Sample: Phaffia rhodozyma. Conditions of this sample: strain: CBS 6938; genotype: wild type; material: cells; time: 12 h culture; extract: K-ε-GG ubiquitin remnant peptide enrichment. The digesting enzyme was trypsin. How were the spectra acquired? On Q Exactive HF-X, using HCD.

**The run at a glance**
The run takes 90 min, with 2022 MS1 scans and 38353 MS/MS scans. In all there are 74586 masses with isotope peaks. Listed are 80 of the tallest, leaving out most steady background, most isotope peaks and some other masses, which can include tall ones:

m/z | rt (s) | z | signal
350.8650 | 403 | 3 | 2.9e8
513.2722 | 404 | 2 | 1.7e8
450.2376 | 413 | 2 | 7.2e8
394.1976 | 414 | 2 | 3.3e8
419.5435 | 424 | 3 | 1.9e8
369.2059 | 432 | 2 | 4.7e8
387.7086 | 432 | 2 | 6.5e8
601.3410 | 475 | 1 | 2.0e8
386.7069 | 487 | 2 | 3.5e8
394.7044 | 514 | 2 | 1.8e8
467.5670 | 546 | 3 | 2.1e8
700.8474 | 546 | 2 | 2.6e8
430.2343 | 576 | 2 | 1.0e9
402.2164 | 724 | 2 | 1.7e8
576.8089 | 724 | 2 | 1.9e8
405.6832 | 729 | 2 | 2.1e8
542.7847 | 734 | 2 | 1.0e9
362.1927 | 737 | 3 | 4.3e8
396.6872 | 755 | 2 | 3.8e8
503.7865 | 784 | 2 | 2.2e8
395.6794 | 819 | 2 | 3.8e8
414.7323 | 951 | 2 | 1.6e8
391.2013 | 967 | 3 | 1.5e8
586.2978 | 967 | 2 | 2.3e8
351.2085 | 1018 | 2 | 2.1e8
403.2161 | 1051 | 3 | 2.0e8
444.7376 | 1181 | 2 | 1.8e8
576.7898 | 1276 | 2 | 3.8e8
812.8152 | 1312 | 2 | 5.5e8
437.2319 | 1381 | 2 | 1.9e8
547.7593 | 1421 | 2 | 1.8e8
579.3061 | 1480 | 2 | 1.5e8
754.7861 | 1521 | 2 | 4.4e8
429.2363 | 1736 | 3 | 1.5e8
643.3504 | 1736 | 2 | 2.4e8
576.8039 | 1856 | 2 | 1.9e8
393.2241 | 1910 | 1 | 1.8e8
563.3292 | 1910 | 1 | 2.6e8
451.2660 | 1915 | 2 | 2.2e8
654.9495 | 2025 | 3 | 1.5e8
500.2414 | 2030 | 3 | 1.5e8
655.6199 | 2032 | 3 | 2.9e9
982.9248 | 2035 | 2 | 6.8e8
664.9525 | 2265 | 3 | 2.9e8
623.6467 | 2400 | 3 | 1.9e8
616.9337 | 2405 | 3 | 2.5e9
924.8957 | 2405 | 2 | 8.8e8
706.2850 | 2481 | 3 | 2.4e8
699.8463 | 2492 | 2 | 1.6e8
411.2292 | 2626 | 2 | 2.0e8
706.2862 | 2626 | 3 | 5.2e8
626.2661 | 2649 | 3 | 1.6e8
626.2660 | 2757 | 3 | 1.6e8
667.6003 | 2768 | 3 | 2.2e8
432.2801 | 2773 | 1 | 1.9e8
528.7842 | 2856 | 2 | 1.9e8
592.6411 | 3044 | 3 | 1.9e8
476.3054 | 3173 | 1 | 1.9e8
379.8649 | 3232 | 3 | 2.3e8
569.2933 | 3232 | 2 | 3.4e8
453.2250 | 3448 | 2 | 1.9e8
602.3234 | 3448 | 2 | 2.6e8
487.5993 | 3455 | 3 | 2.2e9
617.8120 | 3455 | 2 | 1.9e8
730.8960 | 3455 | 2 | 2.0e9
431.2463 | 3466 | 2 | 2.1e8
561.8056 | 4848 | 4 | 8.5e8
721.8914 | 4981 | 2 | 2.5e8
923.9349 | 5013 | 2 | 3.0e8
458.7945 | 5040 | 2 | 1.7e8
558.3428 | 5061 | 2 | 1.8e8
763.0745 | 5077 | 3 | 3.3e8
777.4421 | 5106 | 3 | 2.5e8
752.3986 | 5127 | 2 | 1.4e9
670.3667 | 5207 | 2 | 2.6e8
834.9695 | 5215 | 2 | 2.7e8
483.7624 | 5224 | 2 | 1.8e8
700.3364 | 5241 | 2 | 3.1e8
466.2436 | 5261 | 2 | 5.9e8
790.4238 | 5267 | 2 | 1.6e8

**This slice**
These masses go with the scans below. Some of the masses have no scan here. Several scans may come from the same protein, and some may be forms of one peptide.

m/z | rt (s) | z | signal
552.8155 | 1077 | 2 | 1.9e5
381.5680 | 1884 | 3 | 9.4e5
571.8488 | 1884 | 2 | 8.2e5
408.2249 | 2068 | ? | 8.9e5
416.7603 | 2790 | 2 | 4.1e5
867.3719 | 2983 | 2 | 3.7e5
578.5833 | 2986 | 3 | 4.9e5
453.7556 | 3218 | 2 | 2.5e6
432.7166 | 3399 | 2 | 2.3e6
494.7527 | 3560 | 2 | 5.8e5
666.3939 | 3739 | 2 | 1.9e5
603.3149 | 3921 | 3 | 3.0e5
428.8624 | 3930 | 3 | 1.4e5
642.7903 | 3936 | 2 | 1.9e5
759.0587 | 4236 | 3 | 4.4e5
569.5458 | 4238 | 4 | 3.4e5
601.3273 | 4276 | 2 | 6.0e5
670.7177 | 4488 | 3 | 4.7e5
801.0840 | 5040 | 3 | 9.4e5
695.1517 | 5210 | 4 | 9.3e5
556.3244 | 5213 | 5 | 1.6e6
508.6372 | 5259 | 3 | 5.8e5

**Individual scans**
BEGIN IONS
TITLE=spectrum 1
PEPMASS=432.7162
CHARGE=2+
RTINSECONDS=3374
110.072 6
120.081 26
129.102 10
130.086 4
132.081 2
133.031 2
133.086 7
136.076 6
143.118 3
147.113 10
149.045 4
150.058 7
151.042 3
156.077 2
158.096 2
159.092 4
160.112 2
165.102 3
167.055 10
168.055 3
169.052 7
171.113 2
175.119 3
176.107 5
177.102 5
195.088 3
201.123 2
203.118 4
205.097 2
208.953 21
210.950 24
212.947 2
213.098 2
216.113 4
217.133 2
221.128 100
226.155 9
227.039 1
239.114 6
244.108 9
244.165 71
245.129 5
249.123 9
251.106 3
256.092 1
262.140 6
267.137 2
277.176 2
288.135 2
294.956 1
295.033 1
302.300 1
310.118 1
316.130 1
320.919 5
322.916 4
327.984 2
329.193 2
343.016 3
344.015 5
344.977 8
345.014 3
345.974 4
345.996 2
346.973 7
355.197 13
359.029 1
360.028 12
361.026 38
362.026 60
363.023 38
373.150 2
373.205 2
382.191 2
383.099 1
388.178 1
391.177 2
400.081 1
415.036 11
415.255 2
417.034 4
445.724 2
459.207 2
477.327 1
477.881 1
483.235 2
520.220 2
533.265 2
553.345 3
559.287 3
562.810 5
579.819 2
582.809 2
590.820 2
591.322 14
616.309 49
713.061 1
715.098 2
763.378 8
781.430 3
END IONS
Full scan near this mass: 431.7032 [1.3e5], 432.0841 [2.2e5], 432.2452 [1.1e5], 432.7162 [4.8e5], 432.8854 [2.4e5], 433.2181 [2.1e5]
Fragment ions: 120.081 [imm(F)], 129.102 [y1-H2O], 130.086 [y1-NH3], 147.113 [y1], 159.092 [imm(W)], 221.128 [a2], 226.155 [y2-H2O], 244.165 [y2], 249.123 [b2], 288.135 [b3-H2O], 355.197 [y3-H2O], 373.150 [internal GWE], 373.205 [y3], 382.191 [y6^2], 391.177 [internal FGW], 520.220 [internal FGWE], 559.287 [y4], 616.309 [y5], 763.378 [y6]
Ranking:
1. TFGWEPK (firm)
Protein: Flavonol reductase/cinnamoyl-CoA reductase (A0A0F7SXB4, Phaffia rhodozyma)

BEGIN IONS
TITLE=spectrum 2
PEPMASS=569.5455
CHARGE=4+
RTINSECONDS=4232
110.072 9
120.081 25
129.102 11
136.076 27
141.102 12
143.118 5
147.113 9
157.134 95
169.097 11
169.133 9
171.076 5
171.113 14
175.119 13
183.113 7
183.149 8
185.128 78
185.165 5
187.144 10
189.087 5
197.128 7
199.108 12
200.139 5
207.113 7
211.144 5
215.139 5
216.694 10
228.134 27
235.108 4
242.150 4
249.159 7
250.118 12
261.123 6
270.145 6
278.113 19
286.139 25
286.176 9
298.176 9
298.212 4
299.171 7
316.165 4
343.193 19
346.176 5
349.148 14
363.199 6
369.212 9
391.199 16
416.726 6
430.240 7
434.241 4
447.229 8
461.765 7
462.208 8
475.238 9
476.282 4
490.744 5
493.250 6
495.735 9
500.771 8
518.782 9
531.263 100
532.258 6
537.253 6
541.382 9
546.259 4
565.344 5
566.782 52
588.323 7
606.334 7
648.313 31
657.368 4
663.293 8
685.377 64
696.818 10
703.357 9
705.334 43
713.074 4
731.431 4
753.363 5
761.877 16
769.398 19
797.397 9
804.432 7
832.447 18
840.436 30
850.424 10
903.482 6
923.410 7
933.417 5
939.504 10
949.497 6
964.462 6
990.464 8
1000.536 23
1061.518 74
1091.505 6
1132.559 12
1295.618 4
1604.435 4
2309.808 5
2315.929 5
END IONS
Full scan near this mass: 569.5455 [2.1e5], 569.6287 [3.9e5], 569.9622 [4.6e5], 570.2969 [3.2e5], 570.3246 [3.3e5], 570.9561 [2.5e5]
Fragment ions: 110.072 [imm(H)], 120.081 [imm(F)], 136.076 [imm(Y)], 157.134 [a2], 175.119 [y1], 185.128 [b2], 286.176 [b3], 316.165 [internal PAF], 343.193 [y5^2], 369.212 [internal ITPG], 416.726 [y6^2], 475.238 [y3], 500.771 [y8^2], 588.323 [y4], 685.377 [y5], 832.447 [y6], 903.482 [y7], 1000.536 [y8]
Ranking:
1. AITPGGHPLDTSQPAFPIYHR (good)
Protein: Uncharacterized protein (A0A0F7ST70, Phaffia rhodozyma)
Probably mixed in: LALNYAPC[+57.0215]FRPQEK, 3+, precursor 569.63. Ions: 147.113 [y1], 298.212 [b3], 657.368 [y5], 804.432 [y6], 964.462 [y7], 1061.518 [y8], 1132.559 [y9], 1295.618 [y10]

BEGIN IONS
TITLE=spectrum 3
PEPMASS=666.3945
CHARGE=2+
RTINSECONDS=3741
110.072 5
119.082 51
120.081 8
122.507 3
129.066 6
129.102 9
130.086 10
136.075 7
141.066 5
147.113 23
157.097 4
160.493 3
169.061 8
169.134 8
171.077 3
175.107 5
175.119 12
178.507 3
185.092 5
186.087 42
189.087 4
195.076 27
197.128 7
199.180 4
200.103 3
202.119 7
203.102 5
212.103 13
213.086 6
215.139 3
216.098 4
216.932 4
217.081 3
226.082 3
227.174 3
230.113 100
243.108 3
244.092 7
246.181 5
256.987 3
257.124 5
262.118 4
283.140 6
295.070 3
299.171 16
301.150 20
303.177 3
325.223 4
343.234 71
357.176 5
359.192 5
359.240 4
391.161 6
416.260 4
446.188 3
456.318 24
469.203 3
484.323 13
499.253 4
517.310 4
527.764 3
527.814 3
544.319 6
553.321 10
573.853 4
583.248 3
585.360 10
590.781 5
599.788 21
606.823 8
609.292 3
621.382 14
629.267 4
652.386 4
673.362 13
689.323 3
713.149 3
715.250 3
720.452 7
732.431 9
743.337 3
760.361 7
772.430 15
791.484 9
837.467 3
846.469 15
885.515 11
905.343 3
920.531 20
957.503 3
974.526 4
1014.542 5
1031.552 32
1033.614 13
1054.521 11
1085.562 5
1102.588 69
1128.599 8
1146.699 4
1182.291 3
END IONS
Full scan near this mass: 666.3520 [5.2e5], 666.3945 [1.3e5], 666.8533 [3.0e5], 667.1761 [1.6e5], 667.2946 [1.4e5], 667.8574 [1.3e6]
Fragment ions: 110.072 [imm(H)], 169.061 [b2-NH3], 175.119 [y1], 186.087 [b2], 299.171 [b3], 484.323 [y4], 517.310 [y9^2], 573.853 [y10^2], 621.382 [y5], 720.452 [y6], 791.484 [y7], 920.531 [y8], 1033.614 [y9], 1146.699 [y10]
Ranking:
1. GQILEAVHPVIR (firm)
Protein: Taurine catabolism dioxygenase TauD/TfdA (A0A0F7SLC4, Phaffia rhodozyma)
Probably mixed in: TQAGQNFELPVK, 2+, precursor 666.35. Ions: 147.113 [y1], 230.113 [b2], 246.181 [y2], 301.150 [b3], 343.234 [y3], 456.318 [y4], 585.360 [y5], 732.431 [y6], 846.469 [y7], 974.526 [y8], 1031.552 [y9], 1102.588 [y10]

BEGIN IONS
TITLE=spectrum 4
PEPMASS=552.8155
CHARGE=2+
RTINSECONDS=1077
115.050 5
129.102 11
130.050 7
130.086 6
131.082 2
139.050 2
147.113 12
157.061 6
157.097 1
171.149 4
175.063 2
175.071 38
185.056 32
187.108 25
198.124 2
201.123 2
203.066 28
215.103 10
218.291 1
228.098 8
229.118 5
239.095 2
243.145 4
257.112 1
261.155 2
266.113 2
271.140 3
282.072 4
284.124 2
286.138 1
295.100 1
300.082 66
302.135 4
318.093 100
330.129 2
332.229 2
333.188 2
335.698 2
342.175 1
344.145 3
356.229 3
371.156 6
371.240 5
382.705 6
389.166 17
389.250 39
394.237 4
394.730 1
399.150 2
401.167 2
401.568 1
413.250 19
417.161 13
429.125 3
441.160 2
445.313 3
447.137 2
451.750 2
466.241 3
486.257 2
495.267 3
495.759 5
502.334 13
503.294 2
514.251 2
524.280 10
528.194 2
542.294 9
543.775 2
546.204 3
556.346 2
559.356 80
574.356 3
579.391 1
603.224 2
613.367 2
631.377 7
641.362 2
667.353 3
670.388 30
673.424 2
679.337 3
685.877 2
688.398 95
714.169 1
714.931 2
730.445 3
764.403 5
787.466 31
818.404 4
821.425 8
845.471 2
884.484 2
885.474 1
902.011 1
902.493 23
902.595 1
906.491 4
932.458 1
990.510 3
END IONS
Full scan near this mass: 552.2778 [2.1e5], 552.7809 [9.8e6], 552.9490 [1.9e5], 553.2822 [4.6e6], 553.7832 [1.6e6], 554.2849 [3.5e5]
Fragment ions: none made
Ranking: no peptide assigned

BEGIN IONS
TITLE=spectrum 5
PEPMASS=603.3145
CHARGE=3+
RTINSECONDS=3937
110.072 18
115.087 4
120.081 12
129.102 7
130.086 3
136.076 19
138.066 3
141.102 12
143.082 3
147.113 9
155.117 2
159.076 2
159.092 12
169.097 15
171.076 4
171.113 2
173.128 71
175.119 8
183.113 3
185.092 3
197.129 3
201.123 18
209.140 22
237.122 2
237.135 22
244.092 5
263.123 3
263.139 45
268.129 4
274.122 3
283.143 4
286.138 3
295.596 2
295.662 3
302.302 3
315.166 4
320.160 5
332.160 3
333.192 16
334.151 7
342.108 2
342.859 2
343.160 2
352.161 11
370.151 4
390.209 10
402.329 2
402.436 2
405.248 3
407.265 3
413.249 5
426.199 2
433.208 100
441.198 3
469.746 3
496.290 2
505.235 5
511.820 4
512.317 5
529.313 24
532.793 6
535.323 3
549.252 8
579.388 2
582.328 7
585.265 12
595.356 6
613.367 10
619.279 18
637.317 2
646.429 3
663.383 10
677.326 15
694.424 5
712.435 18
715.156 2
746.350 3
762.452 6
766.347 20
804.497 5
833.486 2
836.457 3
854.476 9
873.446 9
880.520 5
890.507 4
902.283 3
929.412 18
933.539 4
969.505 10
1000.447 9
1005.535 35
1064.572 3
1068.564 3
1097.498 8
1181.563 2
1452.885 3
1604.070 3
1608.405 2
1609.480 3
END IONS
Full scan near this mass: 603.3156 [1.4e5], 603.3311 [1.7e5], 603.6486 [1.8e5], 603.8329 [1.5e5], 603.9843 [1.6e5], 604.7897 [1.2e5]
Fragment ions: none made
Ranking: unknown

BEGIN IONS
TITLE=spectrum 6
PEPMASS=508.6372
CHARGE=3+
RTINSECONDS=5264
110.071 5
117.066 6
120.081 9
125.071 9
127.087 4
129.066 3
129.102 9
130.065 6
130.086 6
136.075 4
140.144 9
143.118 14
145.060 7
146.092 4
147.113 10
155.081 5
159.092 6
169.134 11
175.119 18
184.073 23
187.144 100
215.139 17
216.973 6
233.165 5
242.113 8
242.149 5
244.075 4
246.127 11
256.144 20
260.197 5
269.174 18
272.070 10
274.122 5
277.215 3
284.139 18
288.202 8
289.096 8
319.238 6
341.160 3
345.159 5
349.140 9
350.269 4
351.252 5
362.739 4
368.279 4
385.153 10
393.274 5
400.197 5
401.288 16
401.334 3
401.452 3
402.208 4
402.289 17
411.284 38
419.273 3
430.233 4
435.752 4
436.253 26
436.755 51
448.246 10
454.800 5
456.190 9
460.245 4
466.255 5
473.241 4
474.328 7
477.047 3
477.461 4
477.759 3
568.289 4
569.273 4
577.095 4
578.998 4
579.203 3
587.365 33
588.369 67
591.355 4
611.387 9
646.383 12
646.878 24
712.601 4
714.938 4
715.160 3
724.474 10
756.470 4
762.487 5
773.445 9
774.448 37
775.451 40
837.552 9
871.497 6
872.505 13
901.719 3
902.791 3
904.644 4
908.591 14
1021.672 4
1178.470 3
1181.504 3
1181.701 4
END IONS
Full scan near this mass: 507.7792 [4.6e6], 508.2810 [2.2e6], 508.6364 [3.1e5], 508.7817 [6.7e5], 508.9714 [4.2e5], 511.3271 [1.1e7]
Fragment ions: 110.071 [imm(H)], 129.102 [y1-H2O], 130.086 [y1-NH3], 147.113 [y1], 187.144 [y3^2], 215.139 [b2], 260.197 [y2], 345.159 [internal C[+57.0215]IA], 362.739 [y6^2], 454.800 [y8^2], 474.328 [y4], 591.355 [y10^2], 611.387 [y5], 646.383 [y11-H2O^2], 646.878 [y11-NH3^2], 724.474 [y6], 837.552 [y7], 908.591 [y8], 1021.672 [y9], 1181.701 [y10]
Ranking:
1. TLQC[+57.0215]IALLHTLLK (firm)
Protein: Dna repair snf2 family (A0A0F7SN98, Phaffia rhodozyma)
Probably mixed in: SGPWWLLR, 2+, precursor 507.78. Ions: 145.060 [b2], 175.119 [y1], 242.113 [b3], 288.202 [y2], 401.288 [y3], 587.365 [y4], 773.445 [y5]

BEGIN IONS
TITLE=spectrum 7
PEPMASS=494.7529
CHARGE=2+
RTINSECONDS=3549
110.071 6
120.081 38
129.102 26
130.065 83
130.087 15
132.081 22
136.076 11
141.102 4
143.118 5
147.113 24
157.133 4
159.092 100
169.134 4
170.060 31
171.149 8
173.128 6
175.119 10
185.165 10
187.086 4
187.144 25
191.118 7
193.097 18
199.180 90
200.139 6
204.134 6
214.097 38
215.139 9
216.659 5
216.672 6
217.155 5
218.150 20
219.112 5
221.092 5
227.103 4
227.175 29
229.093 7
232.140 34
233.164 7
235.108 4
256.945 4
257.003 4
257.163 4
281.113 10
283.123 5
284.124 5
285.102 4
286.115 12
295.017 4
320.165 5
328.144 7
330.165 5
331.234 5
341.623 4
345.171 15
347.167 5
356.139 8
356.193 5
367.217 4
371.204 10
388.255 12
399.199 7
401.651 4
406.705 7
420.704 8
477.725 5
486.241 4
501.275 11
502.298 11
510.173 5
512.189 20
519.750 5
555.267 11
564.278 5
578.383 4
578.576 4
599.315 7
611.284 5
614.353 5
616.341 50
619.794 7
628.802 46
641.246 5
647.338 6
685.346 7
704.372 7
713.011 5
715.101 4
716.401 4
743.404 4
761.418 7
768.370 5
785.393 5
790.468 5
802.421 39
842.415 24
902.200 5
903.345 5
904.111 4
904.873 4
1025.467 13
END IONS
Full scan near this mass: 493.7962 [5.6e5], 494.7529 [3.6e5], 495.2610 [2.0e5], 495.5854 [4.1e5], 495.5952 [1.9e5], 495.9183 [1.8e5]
Fragment ions: 129.102 [y1-H2O], 130.087 [y1-NH3], 147.113 [y1], 159.092 [imm(W)], 200.139 [y2-H2O], 218.150 [y2], 286.115 [internal NNG], 331.234 [y3], 345.171 [a2], 356.193 [internal NGLA], 388.255 [y4], 399.199 [internal NNGL], 486.241 [precursor-NH3^2], 502.298 [y5], 599.315 [y6-NH3], 616.341 [y6], 641.246 [b5-NH3], 785.393 [y7-NH3], 802.421 [y7]
Ranking:
1. WWNNGLAK (firm)
Protein: Mitochondrial hypoxia responsive domain protein (A0A0F7SUU4, Phaffia rhodozyma)

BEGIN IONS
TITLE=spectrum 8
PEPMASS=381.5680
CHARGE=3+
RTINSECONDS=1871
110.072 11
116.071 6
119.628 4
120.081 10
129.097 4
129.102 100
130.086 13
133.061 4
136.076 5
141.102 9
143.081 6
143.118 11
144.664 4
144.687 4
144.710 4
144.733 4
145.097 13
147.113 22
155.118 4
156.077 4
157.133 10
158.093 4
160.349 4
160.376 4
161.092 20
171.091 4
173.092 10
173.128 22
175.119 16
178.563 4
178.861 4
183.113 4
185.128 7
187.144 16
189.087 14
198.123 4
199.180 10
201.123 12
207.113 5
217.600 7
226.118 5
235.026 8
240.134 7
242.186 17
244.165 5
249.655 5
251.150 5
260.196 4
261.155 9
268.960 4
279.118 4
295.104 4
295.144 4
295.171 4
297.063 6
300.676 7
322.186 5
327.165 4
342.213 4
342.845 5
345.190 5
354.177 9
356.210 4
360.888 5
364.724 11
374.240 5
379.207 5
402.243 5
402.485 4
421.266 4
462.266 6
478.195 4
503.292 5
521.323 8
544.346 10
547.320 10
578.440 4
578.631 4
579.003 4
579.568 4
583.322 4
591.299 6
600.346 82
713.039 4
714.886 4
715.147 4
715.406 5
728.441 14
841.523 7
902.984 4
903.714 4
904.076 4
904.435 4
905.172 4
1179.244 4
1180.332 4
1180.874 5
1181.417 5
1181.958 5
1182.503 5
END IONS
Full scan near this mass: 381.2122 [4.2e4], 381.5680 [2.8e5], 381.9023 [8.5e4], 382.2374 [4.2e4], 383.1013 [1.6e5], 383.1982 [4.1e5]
Fragment ions: 158.093 [y1-NH3], 161.092 [a2], 175.119 [y1], 189.087 [b2], 300.676 [y5^2], 327.165 [internal PTQ], 356.210 [y6-NH3^2], 364.724 [y6^2], 402.243 [y3], 421.266 [y7^2], 503.292 [y4], 521.323 [y9^2], 583.322 [y5-NH3], 600.346 [y5], 728.441 [y6], 841.523 [y7]
Ranking:
1. TSILKPTQVR (firm)
Protein: Conserved WD40 repeat-containing protein (A0A0F7SH66, Phaffia rhodozyma)

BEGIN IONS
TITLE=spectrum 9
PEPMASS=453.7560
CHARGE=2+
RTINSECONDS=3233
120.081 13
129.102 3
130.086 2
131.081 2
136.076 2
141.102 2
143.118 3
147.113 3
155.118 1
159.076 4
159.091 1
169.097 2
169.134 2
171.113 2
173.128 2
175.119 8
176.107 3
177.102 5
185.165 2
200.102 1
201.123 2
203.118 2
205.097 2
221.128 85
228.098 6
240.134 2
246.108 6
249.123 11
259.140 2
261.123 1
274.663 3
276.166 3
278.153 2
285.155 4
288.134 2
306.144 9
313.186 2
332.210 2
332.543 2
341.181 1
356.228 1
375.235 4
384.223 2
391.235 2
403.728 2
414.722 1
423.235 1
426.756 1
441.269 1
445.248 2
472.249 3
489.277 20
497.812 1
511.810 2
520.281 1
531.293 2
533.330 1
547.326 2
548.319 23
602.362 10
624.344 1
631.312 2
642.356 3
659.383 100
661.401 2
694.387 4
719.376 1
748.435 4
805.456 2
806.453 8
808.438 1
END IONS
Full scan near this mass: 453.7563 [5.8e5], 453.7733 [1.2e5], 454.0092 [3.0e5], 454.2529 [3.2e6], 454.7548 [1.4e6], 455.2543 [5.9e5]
Fragment ions: 131.081 [a2], 136.076 [imm(Y)], 159.076 [b2], 175.119 [y1], 228.098 [b3-H2O], 246.108 [b3], 274.663 [y4^2], 341.181 [b4-H2O], 531.293 [y4-NH3], 548.319 [y4], 661.401 [y5], 748.435 [y6], 805.456 [y7]
Ranking:
1. TGSIPYIR (firm)
Protein: Flavonol reductase/cinnamoyl-CoA reductase (A0A0F7SXB4, Phaffia rhodozyma)

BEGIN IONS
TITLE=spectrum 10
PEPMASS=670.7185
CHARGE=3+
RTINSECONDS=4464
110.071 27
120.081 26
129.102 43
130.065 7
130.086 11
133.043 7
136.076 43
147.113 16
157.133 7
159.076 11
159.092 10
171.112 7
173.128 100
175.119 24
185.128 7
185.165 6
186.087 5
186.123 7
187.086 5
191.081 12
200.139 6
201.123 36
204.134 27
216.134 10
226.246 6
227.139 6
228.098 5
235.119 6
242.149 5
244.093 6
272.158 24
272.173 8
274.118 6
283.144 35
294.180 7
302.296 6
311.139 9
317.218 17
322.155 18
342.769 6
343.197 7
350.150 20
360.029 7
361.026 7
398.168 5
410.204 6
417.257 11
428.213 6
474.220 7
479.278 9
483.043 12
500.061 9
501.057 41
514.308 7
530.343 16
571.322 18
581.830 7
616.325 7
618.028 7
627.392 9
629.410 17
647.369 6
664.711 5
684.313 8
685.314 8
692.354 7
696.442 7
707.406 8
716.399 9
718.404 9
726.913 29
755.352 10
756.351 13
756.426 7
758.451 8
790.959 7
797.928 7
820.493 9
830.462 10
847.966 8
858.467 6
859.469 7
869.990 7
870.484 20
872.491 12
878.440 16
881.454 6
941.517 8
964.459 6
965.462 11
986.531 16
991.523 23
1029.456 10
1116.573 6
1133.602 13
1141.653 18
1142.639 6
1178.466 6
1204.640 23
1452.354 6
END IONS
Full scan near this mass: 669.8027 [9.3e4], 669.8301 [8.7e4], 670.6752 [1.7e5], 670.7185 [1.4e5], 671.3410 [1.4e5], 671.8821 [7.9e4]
Fragment ions: 110.071 [imm(H)], 129.102 [y1-H2O], 130.086 [y1-NH3], 136.076 [imm(Y)], 147.113 [y1], 159.076 [b2], 186.123 [y2-H2O], 204.134 [y2], 242.149 [internal GLA], 272.158 [b3], 317.218 [y3], 343.197 [b4], 479.278 [y8^2], 571.322 [y10^2], 618.028 [y17^3], 664.711 [precursor-H2O^3], 707.406 [y6], 716.399 [b14^2], 718.404 [y13-NH3^2], 726.913 [y13^2], 756.426 [b8], 790.959 [y14^2], 797.928 [b15^2], 820.493 [y7], 869.990 [y16^2]
Ranking:
1. TGLASKPTLPSHLQYVLGK (firm)
Protein: Uncharacterized protein (A0A0F7SVD8, Phaffia rhodozyma)

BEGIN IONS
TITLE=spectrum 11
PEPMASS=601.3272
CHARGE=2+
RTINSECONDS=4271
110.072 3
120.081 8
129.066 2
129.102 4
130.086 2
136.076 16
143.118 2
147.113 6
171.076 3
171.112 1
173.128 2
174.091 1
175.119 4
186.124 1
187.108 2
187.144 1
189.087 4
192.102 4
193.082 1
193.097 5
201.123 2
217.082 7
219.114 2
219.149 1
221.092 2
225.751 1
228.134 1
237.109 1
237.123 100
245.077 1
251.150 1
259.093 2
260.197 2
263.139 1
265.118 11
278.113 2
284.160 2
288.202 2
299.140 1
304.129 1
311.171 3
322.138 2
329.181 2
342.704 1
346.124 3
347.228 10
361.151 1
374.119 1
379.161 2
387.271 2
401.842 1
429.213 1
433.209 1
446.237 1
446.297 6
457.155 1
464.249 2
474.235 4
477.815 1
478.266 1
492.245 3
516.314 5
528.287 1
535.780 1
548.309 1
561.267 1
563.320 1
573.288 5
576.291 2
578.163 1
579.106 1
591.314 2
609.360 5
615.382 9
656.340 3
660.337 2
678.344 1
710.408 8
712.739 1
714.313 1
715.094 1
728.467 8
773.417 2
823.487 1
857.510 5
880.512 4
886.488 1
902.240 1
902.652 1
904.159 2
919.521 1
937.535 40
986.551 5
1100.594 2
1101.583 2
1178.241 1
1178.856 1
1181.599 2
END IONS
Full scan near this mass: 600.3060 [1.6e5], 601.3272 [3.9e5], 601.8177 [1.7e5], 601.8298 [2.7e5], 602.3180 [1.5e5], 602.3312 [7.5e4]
Fragment ions: 129.102 [y1-H2O], 130.086 [y1-NH3], 136.076 [imm(Y)], 143.118 [internal GL-CO], 147.113 [y1], 171.112 [internal GL], 173.128 [internal SI-CO], 187.108 [internal VS], 193.097 [internal YG-CO], 201.123 [internal SI], 221.092 [internal YG], 228.134 [internal GGL], 237.123 [a2], 260.197 [y2], 263.139 [internal YV], 265.118 [b2], 278.113 [internal YGG], 304.129 [b3-H2O], 322.138 [b3], 329.181 [internal GGLT], 347.228 [y3], 361.151 [b4-H2O], 379.161 [b4], 446.297 [y4], 464.249 [a5], 474.235 [b5-H2O], 492.245 [b5], 609.360 [y5], 710.408 [y6], 823.487 [y7], 880.512 [y8], 919.521 [y9-H2O], 937.535 [y9], 1100.594 [y10]
Ranking:
1. TYGGLTYVSIK (firm)
Protein: Carboxypeptidase (A0A0F7SQ15, Phaffia rhodozyma)
Probably mixed in: TDEELVEVIR, 2+, precursor 601.82. Ions: 175.119 [y1], 217.082 [b2], 288.202 [y2], 346.124 [b3], 387.271 [y3], 516.314 [y4], 615.382 [y5], 728.467 [y6], 857.510 [y7], 986.551 [y8], 1101.583 [y9]

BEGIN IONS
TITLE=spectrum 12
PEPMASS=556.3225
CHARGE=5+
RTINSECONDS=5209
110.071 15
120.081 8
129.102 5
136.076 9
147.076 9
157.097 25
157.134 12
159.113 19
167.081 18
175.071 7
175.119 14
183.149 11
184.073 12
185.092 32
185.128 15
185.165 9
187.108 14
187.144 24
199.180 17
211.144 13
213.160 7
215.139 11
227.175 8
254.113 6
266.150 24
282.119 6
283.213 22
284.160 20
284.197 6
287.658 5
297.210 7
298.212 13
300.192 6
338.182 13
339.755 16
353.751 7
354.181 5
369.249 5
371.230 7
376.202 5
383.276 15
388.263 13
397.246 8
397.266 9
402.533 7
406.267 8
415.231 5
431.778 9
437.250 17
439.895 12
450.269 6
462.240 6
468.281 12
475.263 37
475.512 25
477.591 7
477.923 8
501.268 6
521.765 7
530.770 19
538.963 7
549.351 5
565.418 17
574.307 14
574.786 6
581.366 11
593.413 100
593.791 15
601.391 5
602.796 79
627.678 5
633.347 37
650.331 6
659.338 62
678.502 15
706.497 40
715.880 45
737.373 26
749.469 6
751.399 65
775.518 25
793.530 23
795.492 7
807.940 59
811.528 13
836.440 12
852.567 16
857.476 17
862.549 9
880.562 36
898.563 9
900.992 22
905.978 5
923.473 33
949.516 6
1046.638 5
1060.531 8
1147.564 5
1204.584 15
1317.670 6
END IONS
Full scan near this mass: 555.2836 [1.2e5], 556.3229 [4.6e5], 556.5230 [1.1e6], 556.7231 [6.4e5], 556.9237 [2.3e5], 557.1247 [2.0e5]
Fragment ions: 110.071 [imm(H)], 136.076 [imm(Y)], 147.076 [internal SS-CO], 157.097 [internal SP-CO], 157.134 [internal LA-CO], 159.113 [internal SV-CO], 167.081 [internal SP-H2O], 175.071 [internal SS], 175.119 [y1], 183.149 [internal PL-CO], 185.092 [internal SP], 185.128 [internal LA], 185.165 [internal VL-CO], 187.108 [internal SV], 199.180 [a2], 211.144 [internal PL], 213.160 [internal VL], 227.175 [b2], 266.150 [internal PSV-H2O], 282.119 [internal GSH], 284.160 [internal PSV], 284.197 [internal VLA], 287.658 [y4^2], 297.210 [b5^2], 298.212 [internal LAL], 300.192 [internal SVL], 338.182 [y2], 353.751 [b6^2], 354.181 [y8^3], 371.230 [internal SVLA], 383.276 [b3], 388.263 [b7-H2O^2], 397.246 [internal PSVL], 397.266 [b7^2], 431.778 [b8-H2O^2], 437.250 [y3], 439.895 [y11^3], 462.240 [y7^2], 468.281 [internal PSVLA], 477.591 [y12^3], 477.923 [y12^3 isotope], 501.268 [y13^3], 521.765 [y8-H2O^2], 530.770 [y8^2], 538.963 [y14^3], 565.418 [a5], 574.307 [y4], 581.366 [internal PSVLAL], 593.413 [b5], 593.791 [y10-H2O^2], 602.796 [y10^2], 633.347 [y17^3], 650.331 [y11-H2O^2], 659.338 [y11^2], 678.502 [a6], 706.497 [b6], 715.880 [y12^2], 737.373 [y5], 751.399 [y13^2], 775.518 [b7-H2O], 793.530 [b7], 807.940 [y14^2], 836.440 [y6], 852.567 [a8], 857.476 [y15^2], 862.549 [b8-H2O], 880.562 [b8], 900.992 [y16^2], 923.473 [y7], 949.516 [y17^2], 1046.638 [b10-H2O], 1060.531 [y8], 1147.564 [y9], 1204.584 [y10], 1317.670 [y11]
Ranking:
1. LLRPLISSPSVLALLGSHSVYHVYR (firm)
Protein: Uncharacterized protein (A0A0F7SVD8, Phaffia rhodozyma)

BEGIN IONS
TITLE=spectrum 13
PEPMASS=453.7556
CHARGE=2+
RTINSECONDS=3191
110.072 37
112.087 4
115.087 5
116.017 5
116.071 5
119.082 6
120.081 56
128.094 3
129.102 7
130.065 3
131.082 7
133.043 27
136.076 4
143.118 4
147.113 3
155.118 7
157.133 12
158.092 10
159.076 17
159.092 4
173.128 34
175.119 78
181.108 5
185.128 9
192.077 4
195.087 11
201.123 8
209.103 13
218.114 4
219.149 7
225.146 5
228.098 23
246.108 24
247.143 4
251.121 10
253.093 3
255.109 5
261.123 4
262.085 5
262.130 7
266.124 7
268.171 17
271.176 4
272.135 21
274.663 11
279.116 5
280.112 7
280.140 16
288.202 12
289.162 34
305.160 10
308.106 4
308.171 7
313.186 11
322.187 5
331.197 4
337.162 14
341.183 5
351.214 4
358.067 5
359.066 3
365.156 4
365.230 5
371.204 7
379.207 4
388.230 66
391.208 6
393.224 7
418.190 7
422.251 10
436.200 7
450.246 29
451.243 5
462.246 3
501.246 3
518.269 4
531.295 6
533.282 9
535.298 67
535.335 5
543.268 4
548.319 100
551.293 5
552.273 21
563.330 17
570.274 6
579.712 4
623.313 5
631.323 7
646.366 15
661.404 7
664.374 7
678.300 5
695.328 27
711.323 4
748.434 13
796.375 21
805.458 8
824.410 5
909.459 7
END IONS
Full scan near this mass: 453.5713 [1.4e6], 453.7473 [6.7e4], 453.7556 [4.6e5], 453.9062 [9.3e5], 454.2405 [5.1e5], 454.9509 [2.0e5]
The same precursor as scan 9. Recurring here: that scan's b2, b3, y1, y4, y4^2, y5, y6 and y7.
Fragment ions: 112.087 [imm(R-NH3)], 131.082 [a2], 136.076 [imm(Y)], 158.092 [y1-NH3], 159.076 [b2], 175.119 [y1], 218.114 [a3], 228.098 [b3-H2O], 246.108 [b3], 271.176 [y2-NH3], 274.663 [y4^2], 288.202 [y2], 341.183 [b4-H2O], 531.295 [y4-NH3], 548.319 [y4], 661.404 [y5], 748.434 [y6], 805.458 [y7]
Ranking:
1. TGSIPYIR (firm)
Protein: Flavonol reductase/cinnamoyl-CoA reductase (A0A0F7SXB4, Phaffia rhodozyma)
Probably mixed in: IAAHGITC[+57.0215]FVNR, 3+, precursor 453.57. Ions: 185.128 [b2], 289.162 [y2], 388.230 [y3], 393.224 [b4], 450.246 [b5], 535.298 [y4], 563.330 [b6], 664.374 [b7], 695.328 [y5], 796.375 [y6], 824.410 [b8], 909.459 [y7]

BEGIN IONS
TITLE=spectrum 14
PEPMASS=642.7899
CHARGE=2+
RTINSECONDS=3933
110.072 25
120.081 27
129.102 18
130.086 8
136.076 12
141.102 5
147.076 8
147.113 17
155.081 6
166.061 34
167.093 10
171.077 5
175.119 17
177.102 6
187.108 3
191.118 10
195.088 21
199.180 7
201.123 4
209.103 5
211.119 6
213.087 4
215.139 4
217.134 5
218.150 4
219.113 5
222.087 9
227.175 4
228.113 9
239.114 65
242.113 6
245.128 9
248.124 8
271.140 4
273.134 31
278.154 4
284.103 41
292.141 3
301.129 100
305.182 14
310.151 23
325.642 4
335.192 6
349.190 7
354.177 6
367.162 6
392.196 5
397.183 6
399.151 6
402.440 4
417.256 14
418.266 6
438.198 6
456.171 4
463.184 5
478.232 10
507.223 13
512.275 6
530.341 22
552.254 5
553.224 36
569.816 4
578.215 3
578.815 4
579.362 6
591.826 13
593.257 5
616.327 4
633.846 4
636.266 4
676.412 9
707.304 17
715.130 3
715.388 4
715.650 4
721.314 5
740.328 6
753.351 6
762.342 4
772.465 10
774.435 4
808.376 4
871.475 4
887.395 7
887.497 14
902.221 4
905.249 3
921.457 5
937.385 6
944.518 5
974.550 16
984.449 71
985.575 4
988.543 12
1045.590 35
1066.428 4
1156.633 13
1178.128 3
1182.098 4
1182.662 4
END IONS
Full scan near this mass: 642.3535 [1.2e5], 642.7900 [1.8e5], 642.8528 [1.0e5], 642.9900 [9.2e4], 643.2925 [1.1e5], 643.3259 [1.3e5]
Fragment ions: 110.072 [imm(H)], 120.081 [imm(F)], 129.102 [y1-H2O], 130.086 [y1-NH3], 136.076 [imm(Y)], 147.113 [y1], 273.134 [a2], 278.154 [y2], 301.129 [b2], 349.190 [y3], 392.196 [internal PFF], 463.184 [internal FDEA], 478.232 [y4], 507.223 [internal PFFD], 552.254 [y9-H2O^2], 593.257 [y5], 636.266 [internal PFFDE], 707.304 [internal PFFDEA], 740.328 [y6], 887.395 [y7], 984.449 [y8]
Ranking:
1. YHPFFDEAMK (firm)
Protein: Mitochondrial hypoxia responsive domain protein (A0A0F7SUU4, Phaffia rhodozyma)

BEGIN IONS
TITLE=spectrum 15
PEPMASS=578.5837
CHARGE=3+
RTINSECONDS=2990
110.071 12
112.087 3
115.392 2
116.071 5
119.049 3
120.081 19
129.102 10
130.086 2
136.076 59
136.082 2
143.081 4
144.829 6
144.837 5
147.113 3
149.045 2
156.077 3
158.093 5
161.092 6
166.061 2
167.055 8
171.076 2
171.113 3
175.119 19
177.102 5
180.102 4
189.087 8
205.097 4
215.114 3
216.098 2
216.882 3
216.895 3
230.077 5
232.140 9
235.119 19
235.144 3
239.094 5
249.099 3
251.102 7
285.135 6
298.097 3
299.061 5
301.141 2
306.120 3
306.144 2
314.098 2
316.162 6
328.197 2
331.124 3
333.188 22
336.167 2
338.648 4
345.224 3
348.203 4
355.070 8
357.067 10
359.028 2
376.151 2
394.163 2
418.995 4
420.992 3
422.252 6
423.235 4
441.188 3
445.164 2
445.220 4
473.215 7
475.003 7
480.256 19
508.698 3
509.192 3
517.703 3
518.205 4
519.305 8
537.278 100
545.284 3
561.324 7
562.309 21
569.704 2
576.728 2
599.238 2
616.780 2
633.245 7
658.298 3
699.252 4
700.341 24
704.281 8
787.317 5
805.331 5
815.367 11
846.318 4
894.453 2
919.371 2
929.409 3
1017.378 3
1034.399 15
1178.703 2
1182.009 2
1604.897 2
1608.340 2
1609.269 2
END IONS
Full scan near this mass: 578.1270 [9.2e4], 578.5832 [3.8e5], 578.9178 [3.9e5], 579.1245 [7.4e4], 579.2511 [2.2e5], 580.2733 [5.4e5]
Fragment ions: 110.071 [imm(H)], 112.087 [imm(R-NH3)], 120.081 [imm(F)], 136.076 [imm(Y)], 158.093 [y1-NH3], 161.092 [a2], 171.076 [b2-H2O], 175.119 [y1], 177.102 [internal GF-CO], 189.087 [b2], 205.097 [internal GF], 215.114 [y2-NH3], 216.098 [internal TN], 230.077 [internal ND], 232.140 [y2], 285.135 [internal FH], 298.097 [internal HC[+57.0215]], 306.144 [internal GFT], 316.162 [y3-NH3], 331.124 [internal TND], 333.188 [y3], 394.163 [b7-H2O^2], 445.164 [internal FHC[+57.0215]], 445.220 [a4], 473.215 [b4], 480.256 [y4], 508.698 [b9-H2O^2], 509.192 [b9-NH3^2], 517.703 [b9^2], 518.205 [b9^2 isotope], 537.278 [y5], 599.238 [b10^2], 633.245 [b5], 700.341 [y6], 704.281 [b6], 787.317 [b7-H2O], 805.331 [b7], 815.367 [y7], 919.371 [b8], 929.409 [y8], 1017.378 [b9-NH3], 1034.399 [b9]
Ranking:
1. STFHC[+57.0215]ATNDYGFTGR (firm)
Protein: Taurine catabolism dioxygenase TauD/TfdA (A0A0F7SLC4, Phaffia rhodozyma)

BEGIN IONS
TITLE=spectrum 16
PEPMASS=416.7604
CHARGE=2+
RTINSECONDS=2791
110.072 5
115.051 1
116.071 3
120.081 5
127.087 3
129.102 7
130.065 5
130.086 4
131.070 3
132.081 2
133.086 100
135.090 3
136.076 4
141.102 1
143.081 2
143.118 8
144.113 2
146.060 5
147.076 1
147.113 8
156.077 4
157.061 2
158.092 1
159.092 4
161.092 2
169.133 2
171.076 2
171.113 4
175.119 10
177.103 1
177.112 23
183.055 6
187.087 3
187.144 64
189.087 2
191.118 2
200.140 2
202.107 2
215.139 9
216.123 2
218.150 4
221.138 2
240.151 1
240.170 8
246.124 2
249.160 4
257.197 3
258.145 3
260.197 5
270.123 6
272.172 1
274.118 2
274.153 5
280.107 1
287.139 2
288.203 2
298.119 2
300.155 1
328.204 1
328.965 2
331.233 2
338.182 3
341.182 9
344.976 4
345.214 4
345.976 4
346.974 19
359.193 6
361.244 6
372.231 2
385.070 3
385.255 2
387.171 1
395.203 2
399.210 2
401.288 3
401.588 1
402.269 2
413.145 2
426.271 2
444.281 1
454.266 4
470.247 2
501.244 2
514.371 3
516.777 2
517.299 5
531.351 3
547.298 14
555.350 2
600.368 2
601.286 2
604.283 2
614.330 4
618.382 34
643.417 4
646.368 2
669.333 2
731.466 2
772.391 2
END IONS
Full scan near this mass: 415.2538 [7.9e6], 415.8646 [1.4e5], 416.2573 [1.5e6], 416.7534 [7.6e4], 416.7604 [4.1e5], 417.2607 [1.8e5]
Fragment ions: 129.102 [y1-H2O], 130.086 [y1-NH3], 147.113 [y1], 187.144 [a2], 215.139 [b2], 258.145 [internal LSG], 260.197 [y2], 341.182 [b4-H2O], 359.193 [b4], 361.244 [y3], 454.266 [b5-H2O], 531.351 [y5], 600.368 [y6-H2O], 618.382 [y6], 731.466 [y7]
Ranking:
1. TLSGITIK (firm)
Protein: Conserved WD40 repeat-containing protein (A0A0F7SH66, Phaffia rhodozyma)

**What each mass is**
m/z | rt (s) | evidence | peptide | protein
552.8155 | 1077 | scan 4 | unassigned | -
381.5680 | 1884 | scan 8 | TSILKPTQVR | Conserved WD40 repeat-containing protein (A0A0F7SH66)
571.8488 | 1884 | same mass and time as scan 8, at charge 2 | TSILKPTQVR | Conserved WD40 repeat-containing protein (A0A0F7SH66)
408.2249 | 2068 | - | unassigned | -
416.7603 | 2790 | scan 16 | TLSGITIK | Conserved WD40 repeat-containing protein (A0A0F7SH66)
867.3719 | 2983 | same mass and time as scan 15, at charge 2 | STFHC[+57.0215]ATNDYGFTGR | Taurine catabolism dioxygenase TauD/TfdA (A0A0F7SLC4)
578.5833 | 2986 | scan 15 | STFHC[+57.0215]ATNDYGFTGR | Taurine catabolism dioxygenase TauD/TfdA (A0A0F7SLC4)
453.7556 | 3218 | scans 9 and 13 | TGSIPYIR | Flavonol reductase/cinnamoyl-CoA reductase (A0A0F7SXB4)
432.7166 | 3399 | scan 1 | TFGWEPK | Flavonol reductase/cinnamoyl-CoA reductase (A0A0F7SXB4)
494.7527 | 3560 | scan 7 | WWNNGLAK | Mitochondrial hypoxia responsive domain protein (A0A0F7SUU4)
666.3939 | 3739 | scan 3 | GQILEAVHPVIR | Taurine catabolism dioxygenase TauD/TfdA (A0A0F7SLC4)
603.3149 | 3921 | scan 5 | unassigned | -
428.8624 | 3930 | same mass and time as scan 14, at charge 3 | YHPFFDEAMK | Mitochondrial hypoxia responsive domain protein (A0A0F7SUU4)
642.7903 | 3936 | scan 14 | YHPFFDEAMK | Mitochondrial hypoxia responsive domain protein (A0A0F7SUU4)
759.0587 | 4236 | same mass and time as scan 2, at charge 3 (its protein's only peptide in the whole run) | AITPGGHPLDTSQPAFPIYHR | Uncharacterized protein (A0A0F7ST70) (rests on one peptide)
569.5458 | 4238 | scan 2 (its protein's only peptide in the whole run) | AITPGGHPLDTSQPAFPIYHR | Uncharacterized protein (A0A0F7ST70) (rests on one peptide)
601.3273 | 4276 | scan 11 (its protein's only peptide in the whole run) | TYGGLTYVSIK | Carboxypeptidase (A0A0F7SQ15) (rests on one peptide)
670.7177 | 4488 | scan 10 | TGLASKPTLPSHLQYVLGK | Uncharacterized protein (A0A0F7SVD8)
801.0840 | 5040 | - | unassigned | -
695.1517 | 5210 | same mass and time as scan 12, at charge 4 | LLRPLISSPSVLALLGSHSVYHVYR | Uncharacterized protein (A0A0F7SVD8)
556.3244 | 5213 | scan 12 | LLRPLISSPSVLALLGSHSVYHVYR | Uncharacterized protein (A0A0F7SVD8)
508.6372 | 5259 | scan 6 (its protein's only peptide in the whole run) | TLQC[+57.0215]IALLHTLLK | Dna repair snf2 family (A0A0F7SN98) (rests on one peptide)

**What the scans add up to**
- Scans 1, 9 and 13: 2 peptides of Flavonol reductase/cinnamoyl-CoA reductase (A0A0F7SXB4, Phaffia rhodozyma). These scans cover residues 177-184 and 271-277 of its 296 residues.
- Scans 3 and 15: 2 peptides of Taurine catabolism dioxygenase TauD/TfdA (A0A0F7SLC4, Phaffia rhodozyma). These scans cover residues 221-232 and 295-309 of its 337 residues.
- Scans 7 and 14: 2 peptides of Mitochondrial hypoxia responsive domain protein (A0A0F7SUU4, Phaffia rhodozyma). These scans cover residues 23-32 and 47-54 of its 239 residues.
- Scans 8 and 16: 2 peptides of Conserved WD40 repeat-containing protein (A0A0F7SH66, Phaffia rhodozyma). These scans cover residues 607-624 of its 1352 residues.
- Scans 10 and 12: 2 peptides of Uncharacterized protein (A0A0F7SVD8, Phaffia rhodozyma). These scans cover residues 41-65 and 106-124 of its 349 residues.